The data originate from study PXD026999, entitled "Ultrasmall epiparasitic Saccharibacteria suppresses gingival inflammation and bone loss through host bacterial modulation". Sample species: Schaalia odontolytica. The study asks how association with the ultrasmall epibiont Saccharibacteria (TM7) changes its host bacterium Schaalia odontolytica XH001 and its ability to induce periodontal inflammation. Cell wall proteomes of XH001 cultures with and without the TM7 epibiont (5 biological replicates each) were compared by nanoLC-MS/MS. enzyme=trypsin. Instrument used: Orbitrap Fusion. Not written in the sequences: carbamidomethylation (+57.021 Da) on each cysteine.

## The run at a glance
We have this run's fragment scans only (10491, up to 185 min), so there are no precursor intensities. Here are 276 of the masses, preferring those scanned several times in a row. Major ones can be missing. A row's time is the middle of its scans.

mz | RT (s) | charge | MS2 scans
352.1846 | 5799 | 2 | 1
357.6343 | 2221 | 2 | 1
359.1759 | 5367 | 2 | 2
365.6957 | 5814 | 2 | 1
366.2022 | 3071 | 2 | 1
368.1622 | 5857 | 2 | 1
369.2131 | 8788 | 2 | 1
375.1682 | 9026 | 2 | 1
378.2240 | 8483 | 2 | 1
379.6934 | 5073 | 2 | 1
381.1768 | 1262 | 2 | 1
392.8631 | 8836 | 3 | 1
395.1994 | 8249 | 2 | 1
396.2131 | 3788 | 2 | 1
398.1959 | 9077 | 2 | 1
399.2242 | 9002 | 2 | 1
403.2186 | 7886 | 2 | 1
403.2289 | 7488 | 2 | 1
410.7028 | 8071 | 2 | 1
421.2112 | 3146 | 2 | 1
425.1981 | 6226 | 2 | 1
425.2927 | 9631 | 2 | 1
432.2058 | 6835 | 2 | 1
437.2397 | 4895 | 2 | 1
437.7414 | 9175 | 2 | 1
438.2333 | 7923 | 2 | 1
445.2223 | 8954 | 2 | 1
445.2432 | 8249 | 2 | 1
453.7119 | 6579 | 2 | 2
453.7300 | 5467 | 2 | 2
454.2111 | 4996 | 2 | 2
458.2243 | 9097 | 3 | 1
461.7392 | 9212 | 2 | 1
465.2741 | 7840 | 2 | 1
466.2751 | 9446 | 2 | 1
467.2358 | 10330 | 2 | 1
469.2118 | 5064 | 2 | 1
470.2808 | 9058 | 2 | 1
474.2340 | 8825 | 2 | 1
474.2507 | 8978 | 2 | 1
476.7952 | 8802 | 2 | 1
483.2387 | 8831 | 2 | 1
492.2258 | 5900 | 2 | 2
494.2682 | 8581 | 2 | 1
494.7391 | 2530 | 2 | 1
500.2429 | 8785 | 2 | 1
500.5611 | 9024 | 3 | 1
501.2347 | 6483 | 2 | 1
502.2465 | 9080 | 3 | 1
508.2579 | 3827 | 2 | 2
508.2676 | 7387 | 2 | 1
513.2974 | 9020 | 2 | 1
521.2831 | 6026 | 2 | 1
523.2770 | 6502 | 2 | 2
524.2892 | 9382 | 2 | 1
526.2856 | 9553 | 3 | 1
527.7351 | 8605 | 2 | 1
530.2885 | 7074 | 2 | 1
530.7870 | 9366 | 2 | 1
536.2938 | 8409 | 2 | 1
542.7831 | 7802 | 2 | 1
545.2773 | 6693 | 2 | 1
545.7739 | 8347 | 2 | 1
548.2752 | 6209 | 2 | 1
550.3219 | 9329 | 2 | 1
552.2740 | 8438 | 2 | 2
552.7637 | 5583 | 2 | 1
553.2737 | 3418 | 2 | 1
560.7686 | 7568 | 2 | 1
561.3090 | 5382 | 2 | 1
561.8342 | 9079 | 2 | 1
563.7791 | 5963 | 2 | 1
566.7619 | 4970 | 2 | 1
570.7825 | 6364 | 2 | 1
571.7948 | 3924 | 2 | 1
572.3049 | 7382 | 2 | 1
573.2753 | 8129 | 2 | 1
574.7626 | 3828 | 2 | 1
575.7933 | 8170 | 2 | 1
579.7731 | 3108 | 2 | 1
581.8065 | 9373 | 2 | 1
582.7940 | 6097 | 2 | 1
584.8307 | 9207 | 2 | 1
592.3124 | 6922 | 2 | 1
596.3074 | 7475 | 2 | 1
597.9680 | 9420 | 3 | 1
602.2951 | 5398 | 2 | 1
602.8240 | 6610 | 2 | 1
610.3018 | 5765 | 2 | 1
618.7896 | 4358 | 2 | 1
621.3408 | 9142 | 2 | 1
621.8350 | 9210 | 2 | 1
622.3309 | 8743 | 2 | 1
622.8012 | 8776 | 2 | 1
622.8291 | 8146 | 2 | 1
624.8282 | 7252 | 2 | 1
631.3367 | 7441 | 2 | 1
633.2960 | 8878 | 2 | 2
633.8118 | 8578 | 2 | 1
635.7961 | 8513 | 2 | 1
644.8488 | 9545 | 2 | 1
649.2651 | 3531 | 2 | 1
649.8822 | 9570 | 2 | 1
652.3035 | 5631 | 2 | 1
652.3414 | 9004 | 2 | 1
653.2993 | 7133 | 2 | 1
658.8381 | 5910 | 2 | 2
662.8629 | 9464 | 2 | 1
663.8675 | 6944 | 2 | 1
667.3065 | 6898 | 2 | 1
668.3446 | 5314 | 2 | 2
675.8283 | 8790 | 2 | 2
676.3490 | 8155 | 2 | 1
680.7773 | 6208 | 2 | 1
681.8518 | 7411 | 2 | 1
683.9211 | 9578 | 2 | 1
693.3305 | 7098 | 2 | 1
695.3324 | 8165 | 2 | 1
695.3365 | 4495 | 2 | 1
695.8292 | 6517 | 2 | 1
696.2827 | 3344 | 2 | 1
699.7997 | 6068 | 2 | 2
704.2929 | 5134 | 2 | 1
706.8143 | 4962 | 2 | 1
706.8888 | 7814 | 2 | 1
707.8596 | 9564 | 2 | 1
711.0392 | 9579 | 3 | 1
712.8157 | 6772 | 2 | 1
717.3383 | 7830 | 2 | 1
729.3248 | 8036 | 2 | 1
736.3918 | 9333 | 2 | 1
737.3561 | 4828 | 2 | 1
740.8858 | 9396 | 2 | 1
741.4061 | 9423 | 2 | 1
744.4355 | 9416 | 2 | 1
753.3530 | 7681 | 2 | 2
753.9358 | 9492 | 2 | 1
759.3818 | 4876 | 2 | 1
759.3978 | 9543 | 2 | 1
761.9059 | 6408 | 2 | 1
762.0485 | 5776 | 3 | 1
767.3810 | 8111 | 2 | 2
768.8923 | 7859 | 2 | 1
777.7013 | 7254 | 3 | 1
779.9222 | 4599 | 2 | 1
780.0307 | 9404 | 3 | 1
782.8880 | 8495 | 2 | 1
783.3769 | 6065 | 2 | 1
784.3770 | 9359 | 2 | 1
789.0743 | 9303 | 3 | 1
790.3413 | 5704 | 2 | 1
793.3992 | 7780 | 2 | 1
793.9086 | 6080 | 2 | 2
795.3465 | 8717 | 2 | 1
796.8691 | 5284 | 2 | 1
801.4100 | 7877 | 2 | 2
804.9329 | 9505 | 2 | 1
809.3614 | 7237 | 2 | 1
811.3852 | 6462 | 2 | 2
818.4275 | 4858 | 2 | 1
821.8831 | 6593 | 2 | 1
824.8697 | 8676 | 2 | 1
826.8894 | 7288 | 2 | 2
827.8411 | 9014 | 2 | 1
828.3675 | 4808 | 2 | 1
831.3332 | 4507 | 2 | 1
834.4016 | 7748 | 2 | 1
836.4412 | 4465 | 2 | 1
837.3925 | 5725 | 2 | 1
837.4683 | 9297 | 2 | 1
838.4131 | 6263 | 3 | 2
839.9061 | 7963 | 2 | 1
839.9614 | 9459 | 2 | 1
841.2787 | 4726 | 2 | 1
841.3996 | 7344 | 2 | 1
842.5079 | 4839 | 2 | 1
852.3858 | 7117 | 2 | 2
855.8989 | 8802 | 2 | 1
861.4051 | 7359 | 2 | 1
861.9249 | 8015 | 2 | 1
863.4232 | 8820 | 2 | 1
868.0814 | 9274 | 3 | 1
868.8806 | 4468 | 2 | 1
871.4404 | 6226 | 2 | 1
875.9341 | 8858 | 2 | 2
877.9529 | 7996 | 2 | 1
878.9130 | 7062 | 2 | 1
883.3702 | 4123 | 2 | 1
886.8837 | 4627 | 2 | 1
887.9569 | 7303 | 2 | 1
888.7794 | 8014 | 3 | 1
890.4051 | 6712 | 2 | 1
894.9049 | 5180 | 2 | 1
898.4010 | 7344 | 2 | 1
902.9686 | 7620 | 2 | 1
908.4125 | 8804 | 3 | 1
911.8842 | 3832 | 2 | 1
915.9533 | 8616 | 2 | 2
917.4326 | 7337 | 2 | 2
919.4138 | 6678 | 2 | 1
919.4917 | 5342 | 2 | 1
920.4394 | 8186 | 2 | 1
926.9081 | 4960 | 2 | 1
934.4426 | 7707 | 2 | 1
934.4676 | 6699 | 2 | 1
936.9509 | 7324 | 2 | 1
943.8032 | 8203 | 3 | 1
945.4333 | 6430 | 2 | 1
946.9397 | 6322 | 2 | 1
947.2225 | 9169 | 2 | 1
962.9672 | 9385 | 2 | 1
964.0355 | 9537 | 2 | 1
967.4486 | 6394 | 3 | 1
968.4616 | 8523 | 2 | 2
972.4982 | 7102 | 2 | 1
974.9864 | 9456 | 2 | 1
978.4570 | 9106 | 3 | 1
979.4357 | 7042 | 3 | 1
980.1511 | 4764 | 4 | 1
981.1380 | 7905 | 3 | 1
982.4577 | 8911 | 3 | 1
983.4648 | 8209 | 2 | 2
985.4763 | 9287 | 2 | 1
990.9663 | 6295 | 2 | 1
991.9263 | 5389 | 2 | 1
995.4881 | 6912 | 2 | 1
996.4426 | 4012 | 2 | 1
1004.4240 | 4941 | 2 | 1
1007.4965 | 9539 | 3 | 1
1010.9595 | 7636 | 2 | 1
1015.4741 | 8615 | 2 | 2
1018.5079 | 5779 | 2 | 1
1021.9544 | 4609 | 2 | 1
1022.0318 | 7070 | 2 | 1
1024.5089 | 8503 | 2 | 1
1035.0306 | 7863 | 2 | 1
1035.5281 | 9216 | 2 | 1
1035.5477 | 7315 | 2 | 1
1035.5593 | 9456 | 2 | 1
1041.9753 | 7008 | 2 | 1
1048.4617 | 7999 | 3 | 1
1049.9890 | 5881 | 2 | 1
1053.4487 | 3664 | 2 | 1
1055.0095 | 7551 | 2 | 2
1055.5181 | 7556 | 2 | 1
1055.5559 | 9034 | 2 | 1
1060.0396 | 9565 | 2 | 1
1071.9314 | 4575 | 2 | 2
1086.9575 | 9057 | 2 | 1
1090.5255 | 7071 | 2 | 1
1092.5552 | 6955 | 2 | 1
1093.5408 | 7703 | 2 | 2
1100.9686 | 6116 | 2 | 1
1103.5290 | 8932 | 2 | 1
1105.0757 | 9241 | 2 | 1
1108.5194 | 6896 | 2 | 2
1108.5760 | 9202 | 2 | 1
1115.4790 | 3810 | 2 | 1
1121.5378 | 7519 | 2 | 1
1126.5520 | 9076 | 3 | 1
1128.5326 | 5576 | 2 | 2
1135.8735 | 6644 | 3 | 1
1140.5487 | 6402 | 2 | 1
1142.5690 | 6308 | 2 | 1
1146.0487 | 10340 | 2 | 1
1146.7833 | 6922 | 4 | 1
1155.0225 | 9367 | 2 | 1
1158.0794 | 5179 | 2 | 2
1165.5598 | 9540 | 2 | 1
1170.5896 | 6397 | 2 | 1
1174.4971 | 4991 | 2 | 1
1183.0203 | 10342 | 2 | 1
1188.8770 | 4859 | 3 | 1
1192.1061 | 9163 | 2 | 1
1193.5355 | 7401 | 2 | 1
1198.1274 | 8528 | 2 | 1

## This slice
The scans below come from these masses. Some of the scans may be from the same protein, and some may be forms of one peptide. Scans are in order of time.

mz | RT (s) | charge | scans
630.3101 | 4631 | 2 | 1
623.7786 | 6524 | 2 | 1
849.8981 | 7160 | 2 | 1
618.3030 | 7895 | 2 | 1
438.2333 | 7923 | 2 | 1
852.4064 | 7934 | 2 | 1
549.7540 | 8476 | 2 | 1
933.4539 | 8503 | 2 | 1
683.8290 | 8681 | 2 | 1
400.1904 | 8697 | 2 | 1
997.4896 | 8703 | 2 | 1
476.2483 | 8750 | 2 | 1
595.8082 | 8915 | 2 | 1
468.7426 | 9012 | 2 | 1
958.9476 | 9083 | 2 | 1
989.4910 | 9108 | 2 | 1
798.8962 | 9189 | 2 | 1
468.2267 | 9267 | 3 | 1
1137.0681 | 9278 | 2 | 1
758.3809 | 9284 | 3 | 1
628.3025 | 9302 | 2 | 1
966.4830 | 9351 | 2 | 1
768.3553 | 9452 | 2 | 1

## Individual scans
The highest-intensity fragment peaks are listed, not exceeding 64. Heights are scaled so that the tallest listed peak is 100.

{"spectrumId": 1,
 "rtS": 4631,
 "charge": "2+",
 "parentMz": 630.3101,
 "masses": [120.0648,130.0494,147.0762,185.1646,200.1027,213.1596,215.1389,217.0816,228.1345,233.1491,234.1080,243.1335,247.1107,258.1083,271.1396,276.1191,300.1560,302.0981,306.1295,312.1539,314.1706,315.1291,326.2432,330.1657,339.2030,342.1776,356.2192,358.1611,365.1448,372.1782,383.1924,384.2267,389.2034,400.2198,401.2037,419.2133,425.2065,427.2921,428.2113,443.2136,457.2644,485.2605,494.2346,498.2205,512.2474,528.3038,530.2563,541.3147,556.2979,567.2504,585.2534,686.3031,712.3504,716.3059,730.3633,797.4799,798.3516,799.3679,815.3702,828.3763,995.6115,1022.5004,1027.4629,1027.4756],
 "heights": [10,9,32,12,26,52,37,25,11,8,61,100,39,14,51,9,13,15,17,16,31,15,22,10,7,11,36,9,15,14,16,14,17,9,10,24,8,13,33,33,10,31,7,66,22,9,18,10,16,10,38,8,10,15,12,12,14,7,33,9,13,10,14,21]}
Matched peaks: 120.0648 y(1), 200.1027 b(2), 215.1389 y(2)-H2O, 233.1491 y(2), 271.1396 b(3), 300.1560 ADL internal, 302.0981 DAD internal, 312.1539 PVD internal, 330.1657 y(3)-H2O, 342.1776 b(4), 383.1924 PVDA internal, 401.2037 y(4)-H2O, 419.2133 y(4), 498.2205 PVDAD internal, 512.2474 b(6)-H2O, 530.2563 b(6), 712.3504 y(7)-H2O, 730.3633 y(7), 1027.4629 b(11)
Candidates, best first:
1) AQAATSPVDADLT (99%)
From: ACP S-malonyltransferase (APY09_06880, A0A0V8RSX2)

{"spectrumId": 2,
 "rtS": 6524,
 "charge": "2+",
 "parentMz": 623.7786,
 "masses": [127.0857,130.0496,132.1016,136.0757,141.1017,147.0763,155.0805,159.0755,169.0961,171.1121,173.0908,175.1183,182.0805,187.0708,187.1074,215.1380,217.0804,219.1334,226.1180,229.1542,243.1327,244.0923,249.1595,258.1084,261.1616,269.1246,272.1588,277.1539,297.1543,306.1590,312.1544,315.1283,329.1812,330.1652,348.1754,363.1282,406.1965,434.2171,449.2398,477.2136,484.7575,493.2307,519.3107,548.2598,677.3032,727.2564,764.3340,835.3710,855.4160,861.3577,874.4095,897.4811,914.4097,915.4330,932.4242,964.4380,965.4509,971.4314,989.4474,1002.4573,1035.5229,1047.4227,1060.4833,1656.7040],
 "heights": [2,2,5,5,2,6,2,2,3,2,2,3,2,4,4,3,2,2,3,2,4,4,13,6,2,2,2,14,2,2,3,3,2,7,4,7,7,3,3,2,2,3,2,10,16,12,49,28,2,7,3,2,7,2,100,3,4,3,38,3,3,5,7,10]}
Matched peaks: 127.0857 GP-CO internal, 141.1017 PA-CO internal, 155.0805 GP internal, 159.0755 a(2), 169.0961 PA internal, 175.1183 y(1), 187.0708 b(2), 217.0804 SE internal, 226.1180 AGP internal, 244.0923 EN internal, 258.1084 b(3), 297.1543 AGPA internal, 306.1590 y(2), 315.1283 b(4), 434.2171 y(3), 548.2598 y(4), 677.3032 y(5), 764.3340 y(6), 835.3710 y(7), 914.4097 y(8)-H2O, 932.4242 y(8), 971.4314 y(9)-H2O, 989.4474 y(9), 1060.4833 y(10)
Candidates, best first:
1) ADAGPASENQMR (99%)
From: ACP S-malonyltransferase (APY09_06880, A0A0V8RSX2)

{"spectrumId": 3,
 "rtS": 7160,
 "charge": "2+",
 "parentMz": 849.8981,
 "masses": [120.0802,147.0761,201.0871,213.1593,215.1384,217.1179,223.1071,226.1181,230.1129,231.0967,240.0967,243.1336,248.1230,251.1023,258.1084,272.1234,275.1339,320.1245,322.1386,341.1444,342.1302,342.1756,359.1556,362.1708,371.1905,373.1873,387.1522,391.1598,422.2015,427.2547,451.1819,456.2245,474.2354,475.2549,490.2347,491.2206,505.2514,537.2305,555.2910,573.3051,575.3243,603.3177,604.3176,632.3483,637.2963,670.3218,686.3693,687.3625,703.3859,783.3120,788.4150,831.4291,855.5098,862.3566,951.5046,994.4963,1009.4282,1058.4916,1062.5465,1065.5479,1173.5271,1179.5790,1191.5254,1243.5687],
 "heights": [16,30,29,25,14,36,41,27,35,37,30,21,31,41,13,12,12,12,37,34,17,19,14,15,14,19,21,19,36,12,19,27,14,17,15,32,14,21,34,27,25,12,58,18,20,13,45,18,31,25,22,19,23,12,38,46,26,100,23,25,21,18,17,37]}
Matched peaks: 120.0802 imm. F, 223.1071 a(2), 230.1129 y(2)-H2O, 231.0967 y(2)-NH3, 248.1230 y(2), 251.1023 b(2), 272.1234 AEA internal, 322.1386 b(3), 341.1444 DPQ internal, 359.1556 y(3)-H2O, 371.1905 IEQ internal, 373.1873 PQF internal, 387.1522 AEAD internal, 451.1819 b(4), 474.2354 PQFT internal, 573.3051 PQFTV internal, 862.3566 b(8), 1009.4282 b(9), 1062.5465 y(9), 1191.5254 b(11)-H2O
Candidates, best first:
1) SYAEADPQFTVIEQT (99%)
From: ACP S-malonyltransferase (APY09_06880, A0A0V8RSX2)

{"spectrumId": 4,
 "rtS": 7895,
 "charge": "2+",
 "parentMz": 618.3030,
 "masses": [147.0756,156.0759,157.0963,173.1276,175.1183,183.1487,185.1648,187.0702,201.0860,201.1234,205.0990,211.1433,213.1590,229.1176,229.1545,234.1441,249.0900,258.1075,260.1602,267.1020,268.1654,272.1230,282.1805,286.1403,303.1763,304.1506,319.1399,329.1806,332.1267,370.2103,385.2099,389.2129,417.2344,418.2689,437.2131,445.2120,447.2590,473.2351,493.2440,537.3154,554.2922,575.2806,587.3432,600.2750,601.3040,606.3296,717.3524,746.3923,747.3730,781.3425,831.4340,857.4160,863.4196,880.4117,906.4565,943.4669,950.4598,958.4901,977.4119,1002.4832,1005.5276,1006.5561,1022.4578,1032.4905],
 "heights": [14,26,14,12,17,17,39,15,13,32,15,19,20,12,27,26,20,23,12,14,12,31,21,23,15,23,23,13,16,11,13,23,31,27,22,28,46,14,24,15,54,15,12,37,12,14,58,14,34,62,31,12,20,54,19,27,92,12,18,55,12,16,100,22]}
Matched peaks: 187.0702 b(2), 286.1403 b(3), 493.2440 y(5), 606.3296 y(6), 717.3524 y(7)-NH3, 863.4196 y(8), 950.4598 y(9), 1032.4905 y(10)-NH3
Candidates, best first:
1) ADVSEQISMAGK (60%)
From: Alpha-1,4 glucan phosphorylase (APY09_05300, A0A0V8RS05), if the peptide is right

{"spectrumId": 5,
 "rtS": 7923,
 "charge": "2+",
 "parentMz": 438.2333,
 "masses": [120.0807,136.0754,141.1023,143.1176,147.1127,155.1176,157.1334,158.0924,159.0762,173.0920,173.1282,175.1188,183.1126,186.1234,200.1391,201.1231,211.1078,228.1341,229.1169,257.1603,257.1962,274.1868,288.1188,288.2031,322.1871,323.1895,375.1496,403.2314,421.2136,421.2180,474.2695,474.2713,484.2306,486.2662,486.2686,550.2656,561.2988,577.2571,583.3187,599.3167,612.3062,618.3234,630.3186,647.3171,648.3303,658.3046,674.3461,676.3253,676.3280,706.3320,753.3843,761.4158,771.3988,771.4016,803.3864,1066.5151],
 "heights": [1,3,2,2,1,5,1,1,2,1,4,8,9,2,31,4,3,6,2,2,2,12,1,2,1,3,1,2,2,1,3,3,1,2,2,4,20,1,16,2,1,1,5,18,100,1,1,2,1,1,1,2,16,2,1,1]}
Matched peaks: 158.0924 y(1)-NH3, 159.0762 SA internal, 173.1282 LS-CO internal, 175.1188 y(1), 183.1126 LS-H2O internal, 200.1391 a(2), 201.1231 LS internal, 211.1078 b(2)-NH3, 228.1341 b(2), 229.1169 EV internal, 257.1603 y(2)-NH3, 274.1868 y(2), 288.1188 SAE internal, 375.1496 SSAE internal, 403.2314 y(3), 474.2695 y(4), 561.2988 y(5), 630.3186 y(6)-H2O, 648.3303 y(6), 761.4158 y(7)
Candidates, best first:
1) NLSSAEVR (99%)
From: ACP S-malonyltransferase (APY09_06880, A0A0V8RSX2)

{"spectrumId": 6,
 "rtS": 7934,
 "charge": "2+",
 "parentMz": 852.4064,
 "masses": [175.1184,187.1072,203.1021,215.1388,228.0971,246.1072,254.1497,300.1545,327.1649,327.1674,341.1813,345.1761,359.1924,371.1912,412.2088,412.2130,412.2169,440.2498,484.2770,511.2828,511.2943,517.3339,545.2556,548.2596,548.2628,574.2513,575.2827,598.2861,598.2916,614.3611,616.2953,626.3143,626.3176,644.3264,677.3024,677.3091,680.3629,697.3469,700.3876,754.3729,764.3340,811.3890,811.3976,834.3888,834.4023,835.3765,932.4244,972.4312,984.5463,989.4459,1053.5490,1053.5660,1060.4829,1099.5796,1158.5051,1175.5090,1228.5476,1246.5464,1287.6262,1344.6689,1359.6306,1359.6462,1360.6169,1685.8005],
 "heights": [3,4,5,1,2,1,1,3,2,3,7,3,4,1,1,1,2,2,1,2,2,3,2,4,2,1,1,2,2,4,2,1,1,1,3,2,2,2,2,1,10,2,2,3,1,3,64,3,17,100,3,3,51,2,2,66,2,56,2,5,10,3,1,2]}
Against scan 2, the neutral mass is about 457.26 Da heavier. Recurring here: that scan's y(1), y(4), y(5), y(6), y(7), y(8), y(9) and y(10). Shifted by that mass: scan 2's b(2) to 644.3264 (b(7) here).
Matched peaks: 175.1184 y(1), 187.1072 b(2), 215.1388 TL internal, 228.0971 SGT-H2O internal, 246.1072 SGT internal, 300.1545 LAD internal, 327.1674 b(4)-H2O, 345.1761 b(4), 359.1924 SGTL internal, 371.1912 LADA internal, 440.2498 b(5)-H2O, 511.2828 b(6)-H2O, 548.2596 y(4), 626.3143 b(7)-H2O, 644.3264 b(7), 677.3024 y(5), 697.3469 b(8)-H2O, 754.3729 b(9)-H2O, 764.3340 y(6), 835.3765 y(7), 932.4244 y(8), 989.4459 y(9), 1060.4829 y(10), 1175.5090 y(11), 1246.5464 y(12), 1359.6306 y(13)
Candidates, best first:
1) VSGTLADAGPASENQMR (99%)
From: ACP S-malonyltransferase (APY09_06880, A0A0V8RSX2)

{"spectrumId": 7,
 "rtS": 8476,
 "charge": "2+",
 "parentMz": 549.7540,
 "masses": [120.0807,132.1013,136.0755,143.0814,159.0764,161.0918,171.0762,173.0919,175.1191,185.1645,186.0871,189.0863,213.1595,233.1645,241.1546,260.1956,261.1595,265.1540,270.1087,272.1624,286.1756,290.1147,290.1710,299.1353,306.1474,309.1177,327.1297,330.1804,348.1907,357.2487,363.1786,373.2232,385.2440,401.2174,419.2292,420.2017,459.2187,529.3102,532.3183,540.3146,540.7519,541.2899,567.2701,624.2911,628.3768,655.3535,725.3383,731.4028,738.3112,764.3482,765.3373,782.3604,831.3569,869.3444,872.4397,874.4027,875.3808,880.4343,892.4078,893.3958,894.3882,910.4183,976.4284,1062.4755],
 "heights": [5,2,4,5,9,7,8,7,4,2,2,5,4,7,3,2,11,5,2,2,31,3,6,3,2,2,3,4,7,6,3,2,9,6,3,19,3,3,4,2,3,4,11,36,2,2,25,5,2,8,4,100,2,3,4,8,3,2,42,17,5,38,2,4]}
Matched peaks: 120.0807 imm. F, 159.0764 GT internal, 161.0918 a(2), 171.0762 b(2)-H2O, 175.1191 y(1), 186.0871 QG internal, 189.0863 b(2), 299.1353 b(3)-H2O, 363.1786 y(3), 420.2017 y(4), 540.7519 prec-H2O 2+, 567.2701 y(5), 624.2911 y(6), 725.3383 y(7), 764.3482 y(8)-H2O, 765.3373 y(8)-NH3, 782.3604 y(8), 892.4078 y(9)-H2O, 893.3958 y(9)-NH3, 910.4183 y(9)
Candidates, best first:
1) STQGTGFGGMR (99%)
From: ACP S-malonyltransferase (APY09_06880, A0A0V8RSX2)

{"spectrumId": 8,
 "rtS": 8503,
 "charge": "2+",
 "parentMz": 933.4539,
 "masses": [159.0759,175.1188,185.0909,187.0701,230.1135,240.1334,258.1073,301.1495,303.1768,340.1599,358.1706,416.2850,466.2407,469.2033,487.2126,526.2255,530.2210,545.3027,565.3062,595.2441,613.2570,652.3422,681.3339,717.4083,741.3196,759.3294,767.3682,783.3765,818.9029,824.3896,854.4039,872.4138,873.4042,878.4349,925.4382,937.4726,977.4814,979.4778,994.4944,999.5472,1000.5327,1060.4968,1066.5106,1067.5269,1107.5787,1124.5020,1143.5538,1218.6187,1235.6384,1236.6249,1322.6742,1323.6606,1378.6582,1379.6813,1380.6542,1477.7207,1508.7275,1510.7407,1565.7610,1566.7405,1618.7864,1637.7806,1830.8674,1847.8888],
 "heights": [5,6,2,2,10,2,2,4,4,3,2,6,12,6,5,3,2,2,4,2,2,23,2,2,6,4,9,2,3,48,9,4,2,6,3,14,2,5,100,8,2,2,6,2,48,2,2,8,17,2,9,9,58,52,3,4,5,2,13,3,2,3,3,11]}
Matched peaks: 159.0759 b(2), 175.1188 y(1), 187.0701 GE internal, 230.1135 b(3), 258.1073 AGE internal, 301.1495 b(4), 303.1768 y(2), 340.1599 b(5)-H2O, 358.1706 b(5), 466.2407 y(3), 469.2033 b(6)-H2O, 487.2126 b(6), 526.2255 b(7)-H2O, 565.3062 y(4), 613.2570 b(8)-H2O, 652.3422 y(5), 681.3339 y(13)-H2O 2+, 741.3196 b(9)-H2O, 759.3294 b(9), 767.3682 y(6), 783.3765 y(15) 2+, 818.9029 y(16) 2+, 824.3896 y(7), 854.4039 y(17) 2+, 872.4138 b(10), 937.4726 y(8), 977.4814 y(9)-NH3, 994.4944 y(9), 1107.5787 y(10), 1218.6187 y(11)-NH3, 1235.6384 y(11), 1322.6742 y(12), 1379.6813 y(13), 1508.7275 y(14), 1565.7610 y(15), 1618.7864 y(16)-H2O
Candidates, best first:
1) TGAAGEGSQLGLGDSVYQR (99%)
From: ATP-dependent Clp protease proteolytic subunit (clpP, A0A0V8RSY2)

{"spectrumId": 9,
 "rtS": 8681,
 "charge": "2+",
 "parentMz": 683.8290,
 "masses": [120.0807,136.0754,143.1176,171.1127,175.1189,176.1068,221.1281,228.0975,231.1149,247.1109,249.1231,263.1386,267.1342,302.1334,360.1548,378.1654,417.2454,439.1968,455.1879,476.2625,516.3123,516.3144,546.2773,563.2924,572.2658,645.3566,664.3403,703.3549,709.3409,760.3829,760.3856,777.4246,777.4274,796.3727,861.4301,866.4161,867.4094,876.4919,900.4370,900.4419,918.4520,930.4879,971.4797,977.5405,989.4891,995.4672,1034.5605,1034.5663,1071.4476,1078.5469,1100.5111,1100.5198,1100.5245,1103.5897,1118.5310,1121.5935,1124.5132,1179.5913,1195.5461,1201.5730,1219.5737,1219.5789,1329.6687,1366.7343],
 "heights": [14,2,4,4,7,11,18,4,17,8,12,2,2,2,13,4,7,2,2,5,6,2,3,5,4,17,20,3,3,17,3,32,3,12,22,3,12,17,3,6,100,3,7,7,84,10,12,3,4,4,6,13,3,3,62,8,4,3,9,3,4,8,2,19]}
Matched peaks: 120.0807 imm. F, 175.1189 y(1), 221.1281 a(2), 231.1149 b(2)-H2O, 249.1231 b(2), 302.1334 TEA internal, 360.1548 b(3)-H2O, 378.1654 b(3), 417.2454 y(3), 516.3144 y(4), 645.3566 y(5), 760.3829 y(6), 861.4301 y(7), 900.4419 y(8)-H2O, 918.4520 y(8), 971.4797 y(9)-H2O, 989.4891 y(9), 1100.5198 y(10)-H2O, 1118.5310 y(10), 1201.5730 y(11)-H2O, 1219.5789 y(11)
Candidates, best first:
1) FTEAGTDEVLER (99%)
From: Alpha-1,4 glucan phosphorylase (APY09_05300, A0A0V8RS05)

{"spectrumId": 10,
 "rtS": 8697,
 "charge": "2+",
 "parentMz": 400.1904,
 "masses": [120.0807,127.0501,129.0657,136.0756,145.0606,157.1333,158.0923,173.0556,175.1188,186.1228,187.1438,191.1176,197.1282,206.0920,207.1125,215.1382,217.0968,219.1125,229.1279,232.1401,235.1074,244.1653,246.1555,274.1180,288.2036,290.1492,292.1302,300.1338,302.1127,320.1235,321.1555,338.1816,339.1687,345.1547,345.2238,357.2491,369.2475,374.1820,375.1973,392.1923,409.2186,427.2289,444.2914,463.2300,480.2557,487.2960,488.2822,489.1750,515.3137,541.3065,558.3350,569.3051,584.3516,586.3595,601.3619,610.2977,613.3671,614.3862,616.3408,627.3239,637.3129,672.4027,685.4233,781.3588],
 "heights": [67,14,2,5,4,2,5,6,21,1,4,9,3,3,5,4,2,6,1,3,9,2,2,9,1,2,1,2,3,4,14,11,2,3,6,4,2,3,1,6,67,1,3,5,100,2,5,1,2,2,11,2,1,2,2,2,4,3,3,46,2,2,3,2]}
Matched peaks: 120.0807 imm. F, 136.0756 imm. Y, 145.0606 a(2), 158.0923 y(1)-NH3, 173.0556 b(2), 175.1188 y(1), 191.1176 FA-CO internal, 207.1125 AY-CO internal, 219.1125 FA internal, 235.1074 AY internal, 290.1492 FAA internal, 292.1302 a(3), 302.1127 b(3)-H2O, 320.1235 b(3), 321.1555 y(2)-NH3, 338.1816 y(2), 392.1923 y(3)-NH3, 409.2186 y(3), 463.2300 y(4)-NH3, 480.2557 y(4), 610.2977 y(5)-NH3, 627.3239 y(5)
Candidates, best first:
1) GDFAAYR (99%)
From: Alpha-1,4 glucan phosphorylase (APY09_05300, A0A0V8RS05)

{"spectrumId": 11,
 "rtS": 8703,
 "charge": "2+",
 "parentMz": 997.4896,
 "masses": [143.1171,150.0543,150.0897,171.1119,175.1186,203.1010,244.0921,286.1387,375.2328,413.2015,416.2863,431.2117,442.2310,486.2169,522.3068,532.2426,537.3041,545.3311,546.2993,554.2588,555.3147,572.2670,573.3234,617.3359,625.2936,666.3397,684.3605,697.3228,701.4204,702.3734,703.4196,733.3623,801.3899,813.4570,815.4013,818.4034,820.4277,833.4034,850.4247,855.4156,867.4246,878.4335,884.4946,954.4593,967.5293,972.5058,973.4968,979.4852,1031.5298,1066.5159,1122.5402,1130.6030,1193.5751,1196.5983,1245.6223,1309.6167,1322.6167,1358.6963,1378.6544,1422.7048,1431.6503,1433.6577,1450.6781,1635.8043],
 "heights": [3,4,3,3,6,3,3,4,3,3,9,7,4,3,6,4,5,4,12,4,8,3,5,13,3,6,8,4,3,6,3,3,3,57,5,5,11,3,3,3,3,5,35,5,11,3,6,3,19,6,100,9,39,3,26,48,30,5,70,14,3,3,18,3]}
Matched peaks: 143.1171 a(2), 171.1119 b(2), 175.1186 y(1), 286.1387 b(3), 375.2328 y(3), 546.2993 y(5), 554.2588 b(6)-H2O, 572.2670 b(6), 617.3359 y(6), 813.4570 y(8), 884.4946 y(9), 967.5293 y(10)-CH4SO, 1031.5298 y(10), 1245.6223 y(12)-CH4SO, 1309.6167 y(12), 1358.6963 y(13)-CH4SO, 1422.7048 y(13), 1431.6503 b(14)-NH3
Candidates, best first:
1) GLDQGTIDYM(ox)APVAGNTVR (99%)
From: Alpha-1,4 glucan phosphorylase (APY09_05300, A0A0V8RS05)

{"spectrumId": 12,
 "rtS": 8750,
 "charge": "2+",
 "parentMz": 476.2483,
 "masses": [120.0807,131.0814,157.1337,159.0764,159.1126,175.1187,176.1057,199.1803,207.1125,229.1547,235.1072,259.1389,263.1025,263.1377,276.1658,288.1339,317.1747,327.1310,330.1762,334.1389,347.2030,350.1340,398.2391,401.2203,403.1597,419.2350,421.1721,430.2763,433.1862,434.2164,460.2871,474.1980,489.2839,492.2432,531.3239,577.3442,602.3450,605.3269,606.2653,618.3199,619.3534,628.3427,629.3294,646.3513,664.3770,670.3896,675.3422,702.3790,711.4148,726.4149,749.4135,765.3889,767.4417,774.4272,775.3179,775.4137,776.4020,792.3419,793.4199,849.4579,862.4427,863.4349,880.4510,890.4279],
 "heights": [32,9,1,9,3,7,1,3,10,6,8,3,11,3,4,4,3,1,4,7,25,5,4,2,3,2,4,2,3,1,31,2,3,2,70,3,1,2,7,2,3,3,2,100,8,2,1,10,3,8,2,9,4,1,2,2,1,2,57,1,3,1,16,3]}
Matched peaks: 120.0807 imm. F, 131.0814 a(2), 159.0764 b(2), 175.1187 y(1), 207.1125 SF-CO internal, 235.1072 SF internal, 259.1389 y(2)-NH3, 263.1025 FD internal, 276.1658 y(2), 288.1339 b(3)-H2O, 330.1762 y(3)-NH3, 334.1389 FDA internal, 347.2030 y(3), 350.1340 SFD internal, 403.1597 b(4)-H2O, 421.1721 b(4), 460.2871 y(4), 474.1980 b(5)-H2O, 531.3239 y(5), 628.3427 y(6)-H2O, 629.3294 y(6)-NH3, 646.3513 y(6), 775.4137 y(7)-H2O, 793.4199 y(7), 862.4427 y(8)-H2O, 880.4510 y(8)
Candidates, best first:
1) ASFDAIATR (99%)
From: ACP S-malonyltransferase (APY09_06880, A0A0V8RSX2)

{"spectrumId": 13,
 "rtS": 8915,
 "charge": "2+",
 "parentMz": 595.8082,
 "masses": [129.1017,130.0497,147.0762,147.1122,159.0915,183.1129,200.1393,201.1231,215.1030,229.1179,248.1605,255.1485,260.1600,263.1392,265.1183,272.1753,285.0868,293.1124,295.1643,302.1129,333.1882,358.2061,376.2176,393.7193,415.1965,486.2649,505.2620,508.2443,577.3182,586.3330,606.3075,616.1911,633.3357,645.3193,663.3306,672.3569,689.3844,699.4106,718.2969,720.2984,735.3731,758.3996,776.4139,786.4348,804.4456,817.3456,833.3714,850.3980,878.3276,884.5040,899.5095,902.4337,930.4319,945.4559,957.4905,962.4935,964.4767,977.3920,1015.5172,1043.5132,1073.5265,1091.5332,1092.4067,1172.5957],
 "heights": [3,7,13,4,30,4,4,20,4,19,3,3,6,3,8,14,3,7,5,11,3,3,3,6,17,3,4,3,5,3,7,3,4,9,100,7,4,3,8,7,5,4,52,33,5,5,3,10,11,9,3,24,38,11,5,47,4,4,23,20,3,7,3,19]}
Matched peaks: 129.1017 y(1)-H2O, 147.1122 y(1), 159.0915 imm. W, 201.1231 a(2), 229.1179 b(2), 248.1605 y(2), 358.2061 y(3)-H2O, 376.2176 y(3), 415.1965 b(3), 505.2620 y(4), 606.3075 y(5), 645.3193 y(6)-H2O, 663.3306 y(6), 758.3996 y(7)-H2O, 776.4139 y(7), 962.4935 y(8), 1073.5265 y(9)-H2O, 1091.5332 y(9)
Candidates, best first:
1) VEWIGTEQTK (99%)
From: ACP S-malonyltransferase (APY09_06880, A0A0V8RSX2)

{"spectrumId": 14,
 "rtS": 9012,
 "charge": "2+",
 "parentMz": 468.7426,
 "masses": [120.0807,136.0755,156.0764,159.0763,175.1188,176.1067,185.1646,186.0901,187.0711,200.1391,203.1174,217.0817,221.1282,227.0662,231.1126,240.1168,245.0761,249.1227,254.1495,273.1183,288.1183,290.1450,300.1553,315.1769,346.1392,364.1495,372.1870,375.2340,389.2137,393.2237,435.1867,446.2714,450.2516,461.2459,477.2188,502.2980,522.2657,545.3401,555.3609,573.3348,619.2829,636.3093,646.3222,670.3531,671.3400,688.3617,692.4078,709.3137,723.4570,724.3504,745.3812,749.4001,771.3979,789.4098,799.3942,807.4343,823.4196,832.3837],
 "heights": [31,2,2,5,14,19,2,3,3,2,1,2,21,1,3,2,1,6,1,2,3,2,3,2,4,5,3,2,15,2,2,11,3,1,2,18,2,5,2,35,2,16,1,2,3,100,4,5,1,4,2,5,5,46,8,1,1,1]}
Matched peaks: 120.0807 imm. F, 159.0763 DA-CO internal, 175.1188 y(1), 187.0711 DA internal, 217.0817 TD internal, 221.1282 a(2), 231.1126 b(2)-H2O, 249.1227 b(2), 273.1183 y(2)-NH3, 288.1183 TDA internal, 290.1450 y(2), 300.1553 DAI internal, 346.1392 b(3)-H2O, 364.1495 b(3), 372.1870 y(3)-NH3, 389.2137 y(3), 435.1867 b(4), 502.2980 y(4), 573.3348 y(5), 670.3531 y(6)-H2O, 671.3400 y(6)-NH3, 688.3617 y(6), 771.3979 y(7)-H2O, 789.4098 y(7)
Candidates, best first:
1) FTDAIVDR (99%)
From: Alpha-1,4 glucan phosphorylase (APY09_05300, A0A0V8RS05)

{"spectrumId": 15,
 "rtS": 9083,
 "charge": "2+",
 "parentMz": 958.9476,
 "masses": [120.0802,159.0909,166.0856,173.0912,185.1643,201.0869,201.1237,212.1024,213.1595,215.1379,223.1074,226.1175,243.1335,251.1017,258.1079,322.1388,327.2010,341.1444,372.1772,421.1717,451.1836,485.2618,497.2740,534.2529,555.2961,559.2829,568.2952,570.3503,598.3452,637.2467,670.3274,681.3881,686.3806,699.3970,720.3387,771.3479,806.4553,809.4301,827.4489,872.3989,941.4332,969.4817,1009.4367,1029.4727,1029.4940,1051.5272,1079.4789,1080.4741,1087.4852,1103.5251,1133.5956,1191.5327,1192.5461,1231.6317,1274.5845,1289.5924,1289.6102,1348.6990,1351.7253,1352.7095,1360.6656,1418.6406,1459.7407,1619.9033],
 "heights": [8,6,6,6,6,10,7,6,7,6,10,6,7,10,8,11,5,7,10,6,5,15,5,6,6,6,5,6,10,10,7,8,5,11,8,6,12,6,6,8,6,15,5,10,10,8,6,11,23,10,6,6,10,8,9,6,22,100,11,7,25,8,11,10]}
Against scan 3, this peptide measures about 218.10 Da heavier. Recurring here: that scan's b(2), b(3), b(4) and b(9).
Matched peaks: 120.0802 imm. F, 166.0856 y(1), 223.1074 a(2), 251.1017 b(2), 322.1388 b(3), 451.1836 b(4), 637.2467 b(6), 1009.4367 b(9), 1191.5327 b(11)-H2O
Candidates, best first:
1) SYAEADPQFTVIEQTAF (80%)
From: ACP S-malonyltransferase (APY09_06880, A0A0V8RSX2), if the peptide is right

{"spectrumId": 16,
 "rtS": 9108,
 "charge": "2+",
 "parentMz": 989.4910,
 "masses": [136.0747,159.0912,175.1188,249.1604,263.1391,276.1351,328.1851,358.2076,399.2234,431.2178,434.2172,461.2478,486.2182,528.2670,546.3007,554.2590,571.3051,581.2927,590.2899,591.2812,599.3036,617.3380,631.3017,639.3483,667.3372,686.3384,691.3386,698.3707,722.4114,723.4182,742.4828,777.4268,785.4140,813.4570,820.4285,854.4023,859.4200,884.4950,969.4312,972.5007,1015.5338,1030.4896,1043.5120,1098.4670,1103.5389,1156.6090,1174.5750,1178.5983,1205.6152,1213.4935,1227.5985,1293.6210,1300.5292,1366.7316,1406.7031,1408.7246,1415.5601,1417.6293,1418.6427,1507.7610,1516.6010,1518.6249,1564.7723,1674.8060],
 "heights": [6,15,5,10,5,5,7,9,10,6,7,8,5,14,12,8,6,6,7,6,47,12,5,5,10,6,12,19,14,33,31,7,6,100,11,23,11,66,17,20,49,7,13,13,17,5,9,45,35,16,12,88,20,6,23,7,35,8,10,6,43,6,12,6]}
Relative to scan 11, the neutral mass is about 16.00 Da lighter. Shared peaks include scan 11's y(1), y(5), y(6), y(8) and y(9). Moved by the same mass: scan 11's y(10) to 1015.5338, y(12) to 1293.6210, y(13) to 1406.7031.
Matched peaks: 136.0747 imm. Y, 175.1188 y(1), 358.2076 y(3)-NH3, 546.3007 y(5), 554.2590 b(6)-H2O, 581.2927 y(11)-NH3 2+, 617.3380 y(6), 667.3372 b(7)-H2O, 813.4570 y(8), 884.4950 y(9), 1015.5338 y(10), 1178.5983 y(11), 1293.6210 y(12), 1406.7031 y(13), 1507.7610 y(14), 1564.7723 y(15), 1674.8060 y(16)-H2O
Candidates, best first:
1) GLDQGTIDYMAPVAGNTVR (99%)
From: Alpha-1,4 glucan phosphorylase (APY09_05300, A0A0V8RS05)

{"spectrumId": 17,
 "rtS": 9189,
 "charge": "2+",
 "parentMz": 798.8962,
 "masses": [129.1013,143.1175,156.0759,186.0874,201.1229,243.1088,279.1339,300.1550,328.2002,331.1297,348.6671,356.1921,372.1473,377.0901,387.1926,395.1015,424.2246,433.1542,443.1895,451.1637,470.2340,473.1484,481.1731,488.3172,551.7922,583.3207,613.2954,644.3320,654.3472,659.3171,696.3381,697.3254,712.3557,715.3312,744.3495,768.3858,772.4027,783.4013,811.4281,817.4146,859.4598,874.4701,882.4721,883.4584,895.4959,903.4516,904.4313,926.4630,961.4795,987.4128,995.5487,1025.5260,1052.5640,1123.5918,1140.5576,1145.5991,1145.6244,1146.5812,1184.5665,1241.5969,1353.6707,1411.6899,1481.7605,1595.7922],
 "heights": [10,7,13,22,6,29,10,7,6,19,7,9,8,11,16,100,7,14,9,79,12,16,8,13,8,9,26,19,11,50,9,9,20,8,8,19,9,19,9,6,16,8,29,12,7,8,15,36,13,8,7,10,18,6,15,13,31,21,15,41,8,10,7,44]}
Matched peaks: 156.0759 y(1), 186.0874 b(2), 243.1088 b(3), 328.2002 a(4), 356.1921 b(4), 372.1473 y(3), 443.1895 y(4), 613.2954 y(6), 712.3557 y(7), 811.4281 y(8), 926.4630 y(9), 1025.5260 y(10), 1140.5576 y(11), 1241.5969 y(12), 1411.6899 y(14)
Candidates, best first:
1) NAGITDVDVVGLAESH (99%)
From: nicotinamidase (APY09_04875, A0A0V8RS88)

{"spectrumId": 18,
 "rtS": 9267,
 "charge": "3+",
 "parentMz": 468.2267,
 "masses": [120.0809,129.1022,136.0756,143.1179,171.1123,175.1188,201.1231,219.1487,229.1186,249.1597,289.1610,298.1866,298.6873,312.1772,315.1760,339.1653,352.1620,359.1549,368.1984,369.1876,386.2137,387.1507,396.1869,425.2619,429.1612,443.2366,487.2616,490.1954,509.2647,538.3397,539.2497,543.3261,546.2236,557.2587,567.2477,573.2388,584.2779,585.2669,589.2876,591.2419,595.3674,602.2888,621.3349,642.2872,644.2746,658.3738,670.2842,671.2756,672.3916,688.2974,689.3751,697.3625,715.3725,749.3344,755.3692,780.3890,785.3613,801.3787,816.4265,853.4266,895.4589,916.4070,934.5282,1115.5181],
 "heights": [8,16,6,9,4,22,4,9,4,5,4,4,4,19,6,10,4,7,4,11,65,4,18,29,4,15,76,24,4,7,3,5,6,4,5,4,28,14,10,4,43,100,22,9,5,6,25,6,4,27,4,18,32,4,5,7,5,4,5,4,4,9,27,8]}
Matched peaks: 175.1188 y(1), 201.1231 LD-CO internal, 229.1186 LD internal, 289.1610 y(2), 359.1549 KDD internal, 369.1876 y(3)-NH3, 386.2137 y(3), 429.1612 DDPT internal, 487.2616 y(4), 490.1954 b(4), 584.2779 y(5)-H2O, 585.2669 y(5)-NH3, 602.2888 y(5), 670.2842 b(6)-H2O, 671.2756 b(6)-NH3, 688.2974 b(6), 697.3625 y(6)-H2O, 715.3725 y(6), 801.3787 b(7), 816.4265 y(7), 895.4589 y(8)-H2O, 916.4070 b(8)
Candidates, best first:
1) MKDDPTLDTPNR (98%)
From: Alpha-1,4 glucan phosphorylase (APY09_05300, A0A0V8RS05)

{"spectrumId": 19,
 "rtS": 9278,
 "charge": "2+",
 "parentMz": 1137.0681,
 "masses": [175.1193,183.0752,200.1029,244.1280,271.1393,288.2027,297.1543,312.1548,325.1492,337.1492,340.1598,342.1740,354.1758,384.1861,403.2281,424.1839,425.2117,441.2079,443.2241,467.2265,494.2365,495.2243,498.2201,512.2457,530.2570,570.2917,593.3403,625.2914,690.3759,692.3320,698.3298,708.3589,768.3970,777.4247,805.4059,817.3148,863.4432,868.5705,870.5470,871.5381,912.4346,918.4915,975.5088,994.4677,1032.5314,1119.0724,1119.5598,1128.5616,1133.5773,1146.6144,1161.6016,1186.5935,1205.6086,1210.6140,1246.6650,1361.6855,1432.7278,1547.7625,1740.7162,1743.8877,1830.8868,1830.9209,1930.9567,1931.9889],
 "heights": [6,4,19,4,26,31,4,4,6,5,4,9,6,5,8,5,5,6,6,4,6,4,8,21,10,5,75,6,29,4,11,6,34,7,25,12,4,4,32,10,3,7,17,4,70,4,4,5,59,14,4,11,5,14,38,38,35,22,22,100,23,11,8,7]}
Relative to scan 1, the neutral mass is about 1013.52 Da heavier. The peaks in common include that scan's b(2), b(3), b(4) and b(6). Moved by the same mass: scan 1's y(1) to 1133.5773 (y(11) here), y(2) to 1246.6650 (y(12) here), y(4) to 1432.7278 (y(14) here), y(7) to 1743.8877 (y(17) here).
Matched peaks: 175.1193 y(1), 183.0752 b(2)-NH3, 200.1029 b(2), 244.1280 AAT internal, 271.1393 b(3), 288.2027 y(2), 312.1548 PVD internal, 325.1492 b(4)-NH3, 342.1740 b(4), 403.2281 y(3), 425.2117 b(5)-H2O, 443.2241 b(5), 498.2201 PVDAD internal, 512.2457 b(6)-H2O, 530.2570 b(6), 690.3759 y(6), 708.3589 b(8)-H2O, 805.4059 y(7), 863.4432 y(17)-H2O 2+, 912.4346 b(10), 918.4915 y(8), 975.5088 y(9), 1032.5314 y(10), 1128.5616 prec-NH3 2+, 1133.5773 y(11), 1246.6650 y(12), 1361.6855 y(13), 1432.7278 y(14), 1547.7625 y(15), 1743.8877 y(17), 1830.9209 y(18)
Candidates, best first:
1) AQAATSPVDADLTGGLDSSIDLR (99%)
From: ACP S-malonyltransferase (APY09_06880, A0A0V8RSX2)

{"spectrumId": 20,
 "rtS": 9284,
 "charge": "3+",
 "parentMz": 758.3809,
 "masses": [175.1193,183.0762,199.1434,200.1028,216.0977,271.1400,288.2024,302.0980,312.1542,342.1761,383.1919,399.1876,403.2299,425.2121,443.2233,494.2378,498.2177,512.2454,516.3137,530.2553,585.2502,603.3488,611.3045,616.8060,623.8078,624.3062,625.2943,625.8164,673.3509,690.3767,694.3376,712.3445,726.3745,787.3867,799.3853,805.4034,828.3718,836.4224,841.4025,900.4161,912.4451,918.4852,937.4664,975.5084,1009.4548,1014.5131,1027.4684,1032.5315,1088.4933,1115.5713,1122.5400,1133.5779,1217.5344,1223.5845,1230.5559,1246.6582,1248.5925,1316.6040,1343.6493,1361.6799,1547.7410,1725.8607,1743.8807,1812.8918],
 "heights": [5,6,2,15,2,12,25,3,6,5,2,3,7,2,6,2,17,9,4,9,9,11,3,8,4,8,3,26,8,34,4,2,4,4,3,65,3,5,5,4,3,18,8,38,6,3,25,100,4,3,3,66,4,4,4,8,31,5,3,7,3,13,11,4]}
The same neutral mass as scan 19, in a different charge state and at about the same time. The peaks in common include that scan's y(8), y(9), y(10), y(11), y(12), y(13), y(15) and y(17).
Matched peaks: 175.1193 y(1), 183.0762 b(2)-NH3, 200.1028 b(2), 216.0977 TGG internal, 271.1400 b(3), 288.2024 y(2), 302.0980 DAD internal, 312.1542 PVD internal, 342.1761 b(4), 383.1919 PVDA internal, 399.1876 SPVD internal, 403.2299 y(3), 425.2121 b(5)-H2O, 443.2233 b(5), 498.2177 PVDAD internal, 512.2454 b(6)-H2O, 516.3137 y(4), 530.2553 b(6), 603.3488 y(5), 611.3045 PVDADL internal, 673.3509 y(6)-NH3, 690.3767 y(6), 726.3745 b(8), 787.3867 y(7)-H2O, 805.4034 y(7), 841.4025 b(9), 912.4451 b(10), 918.4852 y(8), 975.5084 y(9), 1009.4548 b(11)-H2O, 1014.5131 y(10)-H2O, 1027.4684 b(11), 1032.5315 y(10), 1115.5713 y(11)-H2O, 1122.5400 b(12)-H2O, 1133.5779 y(11), 1223.5845 b(13)-H2O, 1246.6582 y(12), 1361.6799 y(13), 1547.7410 y(15), 1725.8607 y(17)-H2O, 1743.8807 y(17), 1812.8918 y(18)-H2O
Candidates, best first:
1) AQAATSPVDADLTGGLDSSIDLR (99%)
From: ACP S-malonyltransferase (APY09_06880, A0A0V8RSX2)

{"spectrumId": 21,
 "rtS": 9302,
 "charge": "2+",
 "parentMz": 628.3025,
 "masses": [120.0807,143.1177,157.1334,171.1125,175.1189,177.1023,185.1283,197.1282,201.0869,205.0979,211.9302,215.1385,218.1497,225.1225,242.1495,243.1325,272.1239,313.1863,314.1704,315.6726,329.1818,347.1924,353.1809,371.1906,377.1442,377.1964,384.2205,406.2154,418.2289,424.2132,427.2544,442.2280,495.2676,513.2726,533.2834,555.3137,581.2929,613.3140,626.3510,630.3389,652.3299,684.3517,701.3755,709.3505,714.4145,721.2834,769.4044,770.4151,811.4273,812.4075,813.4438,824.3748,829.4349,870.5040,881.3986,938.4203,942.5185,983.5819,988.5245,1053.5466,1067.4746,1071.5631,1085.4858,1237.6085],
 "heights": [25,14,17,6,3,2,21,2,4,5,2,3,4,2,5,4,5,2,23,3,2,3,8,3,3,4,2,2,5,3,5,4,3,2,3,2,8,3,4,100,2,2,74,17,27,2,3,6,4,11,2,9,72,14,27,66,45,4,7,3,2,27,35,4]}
Matched peaks: 120.0807 imm. F, 143.1177 a(2), 171.1125 b(2), 218.1497 y(2), 272.1239 AEA internal, 329.1818 y(3)-H2O, 347.1924 y(3), 377.1442 FGGD internal, 418.2289 y(4), 581.2929 y(5), 652.3299 y(6), 709.3505 y(7), 824.3748 y(8), 881.3986 y(9), 938.4203 y(10), 1067.4746 y(11)-H2O, 1085.4858 y(11)
Candidates, best first:
1) GIFGGDGAYAEAK (99%)
From: ACP S-malonyltransferase (APY09_06880, A0A0V8RSX2)

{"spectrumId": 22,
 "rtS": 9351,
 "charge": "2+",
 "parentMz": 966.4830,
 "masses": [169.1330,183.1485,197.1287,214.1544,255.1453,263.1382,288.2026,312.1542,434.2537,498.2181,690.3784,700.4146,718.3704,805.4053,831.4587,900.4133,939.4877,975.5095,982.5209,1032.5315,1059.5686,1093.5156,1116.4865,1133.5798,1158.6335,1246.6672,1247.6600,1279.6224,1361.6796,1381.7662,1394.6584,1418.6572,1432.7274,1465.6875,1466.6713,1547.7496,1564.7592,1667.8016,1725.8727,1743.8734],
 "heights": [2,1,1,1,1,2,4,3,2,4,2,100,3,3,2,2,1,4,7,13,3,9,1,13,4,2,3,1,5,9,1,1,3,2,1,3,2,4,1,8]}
Compared with scan 20, the neutral mass is about 341.17 Da lighter. Shared peaks include scan 20's y(7), y(9), y(10), y(11), y(12), y(13), y(15) and y(17).
Matched peaks: 288.2026 y(2), 312.1542 PVD internal, 498.2181 PVDAD internal, 690.3784 y(6), 805.4053 y(7), 975.5095 y(9), 1032.5315 y(10), 1133.5798 y(11), 1246.6672 y(12), 1247.6600 y(12) 13C, 1361.6796 y(13), 1432.7274 y(14), 1547.7496 y(15), 1725.8727 y(17)-H2O, 1743.8734 y(17)
Candidates, best first:
1) TSPVDADLTGGLDSSIDLR (99%)
From: ACP S-malonyltransferase (APY09_06880, A0A0V8RSX2)

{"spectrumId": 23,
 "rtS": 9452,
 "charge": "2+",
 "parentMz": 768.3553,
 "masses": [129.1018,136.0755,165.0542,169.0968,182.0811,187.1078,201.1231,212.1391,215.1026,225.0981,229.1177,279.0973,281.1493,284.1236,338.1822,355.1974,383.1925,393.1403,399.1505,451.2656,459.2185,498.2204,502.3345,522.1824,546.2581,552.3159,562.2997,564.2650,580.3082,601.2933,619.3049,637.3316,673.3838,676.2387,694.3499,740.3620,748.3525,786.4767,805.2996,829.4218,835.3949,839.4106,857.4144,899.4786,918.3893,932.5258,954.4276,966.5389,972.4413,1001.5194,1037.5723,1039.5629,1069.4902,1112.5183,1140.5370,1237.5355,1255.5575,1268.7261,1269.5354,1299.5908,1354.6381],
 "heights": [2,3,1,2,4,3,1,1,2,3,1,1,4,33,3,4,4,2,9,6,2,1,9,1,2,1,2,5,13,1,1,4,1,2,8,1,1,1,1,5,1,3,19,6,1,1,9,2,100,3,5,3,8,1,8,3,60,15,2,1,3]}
Matched peaks: 136.0755 imm. Y, 169.0968 PA internal, 182.0811 y(1), 187.1078 DV-CO internal, 201.1231 SI internal, 215.1026 DV internal, 225.0981 b(2), 279.0973 YD internal, 281.1493 y(2), 284.1236 DPA internal, 338.1822 b(3), 383.1925 PADV internal, 393.1403 GGYD internal, 399.1505 DPAD internal, 451.2656 b(4), 546.2581 y(5)-H2O, 552.3159 a(5), 562.2997 b(5)-H2O, 564.2650 y(5), 580.3082 b(5), 637.3316 b(6), 694.3499 b(7), 829.4218 a(8), 839.4106 b(8)-H2O, 857.4144 b(8), 954.4276 b(9)-H2O, 972.4413 b(9), 1069.4902 b(10), 1140.5370 b(11), 1255.5575 b(12), 1354.6381 b(13)
Candidates, best first:
1) HSILEGGYDPADVY (99%)
From: Alpha-1,4 glucan phosphorylase (APY09_05300, A0A0V8RS05)

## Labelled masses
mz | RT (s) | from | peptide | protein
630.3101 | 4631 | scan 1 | AQAATSPVDADLT | ACP S-malonyltransferase (A0A0V8RSX2)
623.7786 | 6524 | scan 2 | ADAGPASENQMR | ACP S-malonyltransferase (A0A0V8RSX2)
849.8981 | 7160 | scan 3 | SYAEADPQFTVIEQT | ACP S-malonyltransferase (A0A0V8RSX2)
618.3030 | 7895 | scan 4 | ADVSEQISMAGK (uncertain) | Alpha-1,4 glucan phosphorylase (A0A0V8RS05), if the peptide is right
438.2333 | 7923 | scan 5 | NLSSAEVR | ACP S-malonyltransferase (A0A0V8RSX2)
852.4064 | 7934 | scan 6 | VSGTLADAGPASENQMR | ACP S-malonyltransferase (A0A0V8RSX2)
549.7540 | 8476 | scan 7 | STQGTGFGGMR | ACP S-malonyltransferase (A0A0V8RSX2)
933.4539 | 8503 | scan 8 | TGAAGEGSQLGLGDSVYQR | clpP
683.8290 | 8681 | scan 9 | FTEAGTDEVLER | Alpha-1,4 glucan phosphorylase (A0A0V8RS05)
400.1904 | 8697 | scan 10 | GDFAAYR | Alpha-1,4 glucan phosphorylase (A0A0V8RS05)
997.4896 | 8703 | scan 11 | GLDQGTIDYM(ox)APVAGNTVR | Alpha-1,4 glucan phosphorylase (A0A0V8RS05)
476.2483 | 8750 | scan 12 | ASFDAIATR | ACP S-malonyltransferase (A0A0V8RSX2)
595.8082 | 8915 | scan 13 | VEWIGTEQTK | ACP S-malonyltransferase (A0A0V8RSX2)
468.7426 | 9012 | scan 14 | FTDAIVDR | Alpha-1,4 glucan phosphorylase (A0A0V8RS05)
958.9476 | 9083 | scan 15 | SYAEADPQFTVIEQTAF (uncertain) | ACP S-malonyltransferase (A0A0V8RSX2), if the peptide is right
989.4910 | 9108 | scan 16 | GLDQGTIDYMAPVAGNTVR | Alpha-1,4 glucan phosphorylase (A0A0V8RS05)
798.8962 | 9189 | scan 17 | NAGITDVDVVGLAESH | nicotinamidase (A0A0V8RS88)
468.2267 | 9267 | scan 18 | MKDDPTLDTPNR | Alpha-1,4 glucan phosphorylase (A0A0V8RS05)
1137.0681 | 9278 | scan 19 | AQAATSPVDADLTGGLDSSIDLR | ACP S-malonyltransferase (A0A0V8RSX2)
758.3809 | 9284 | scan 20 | AQAATSPVDADLTGGLDSSIDLR | ACP S-malonyltransferase (A0A0V8RSX2)
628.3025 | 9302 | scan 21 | GIFGGDGAYAEAK | ACP S-malonyltransferase (A0A0V8RSX2)
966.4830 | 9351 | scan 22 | TSPVDADLTGGLDSSIDLR | ACP S-malonyltransferase (A0A0V8RSX2)
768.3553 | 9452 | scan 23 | HSILEGGYDPADVY | Alpha-1,4 glucan phosphorylase (A0A0V8RS05)

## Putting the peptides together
- Scans 1, 2, 3, 5, 6, 7, 12, 13, 19, 20, 21 and 22: 11 peptides of ACP S-malonyltransferase (APY09_06880, A0A0V8RSX2). These scans cover residues 2183-2192, 2218-2234, 2271-2292, 2348-2378, 2552-2566 and 2652-2662 of its 3075 residues. Scan 15 may belong here too.
- Scans 9, 10, 11, 14, 16, 18 and 23: 6 peptides of Alpha-1,4 glucan phosphorylase (APY09_05300, A0A0V8RS05). These scans cover residues 224-231, 373-391, 473-484, 541-552, 713-726 and 730-736 of its 788 residues. Scan 4 may belong here too.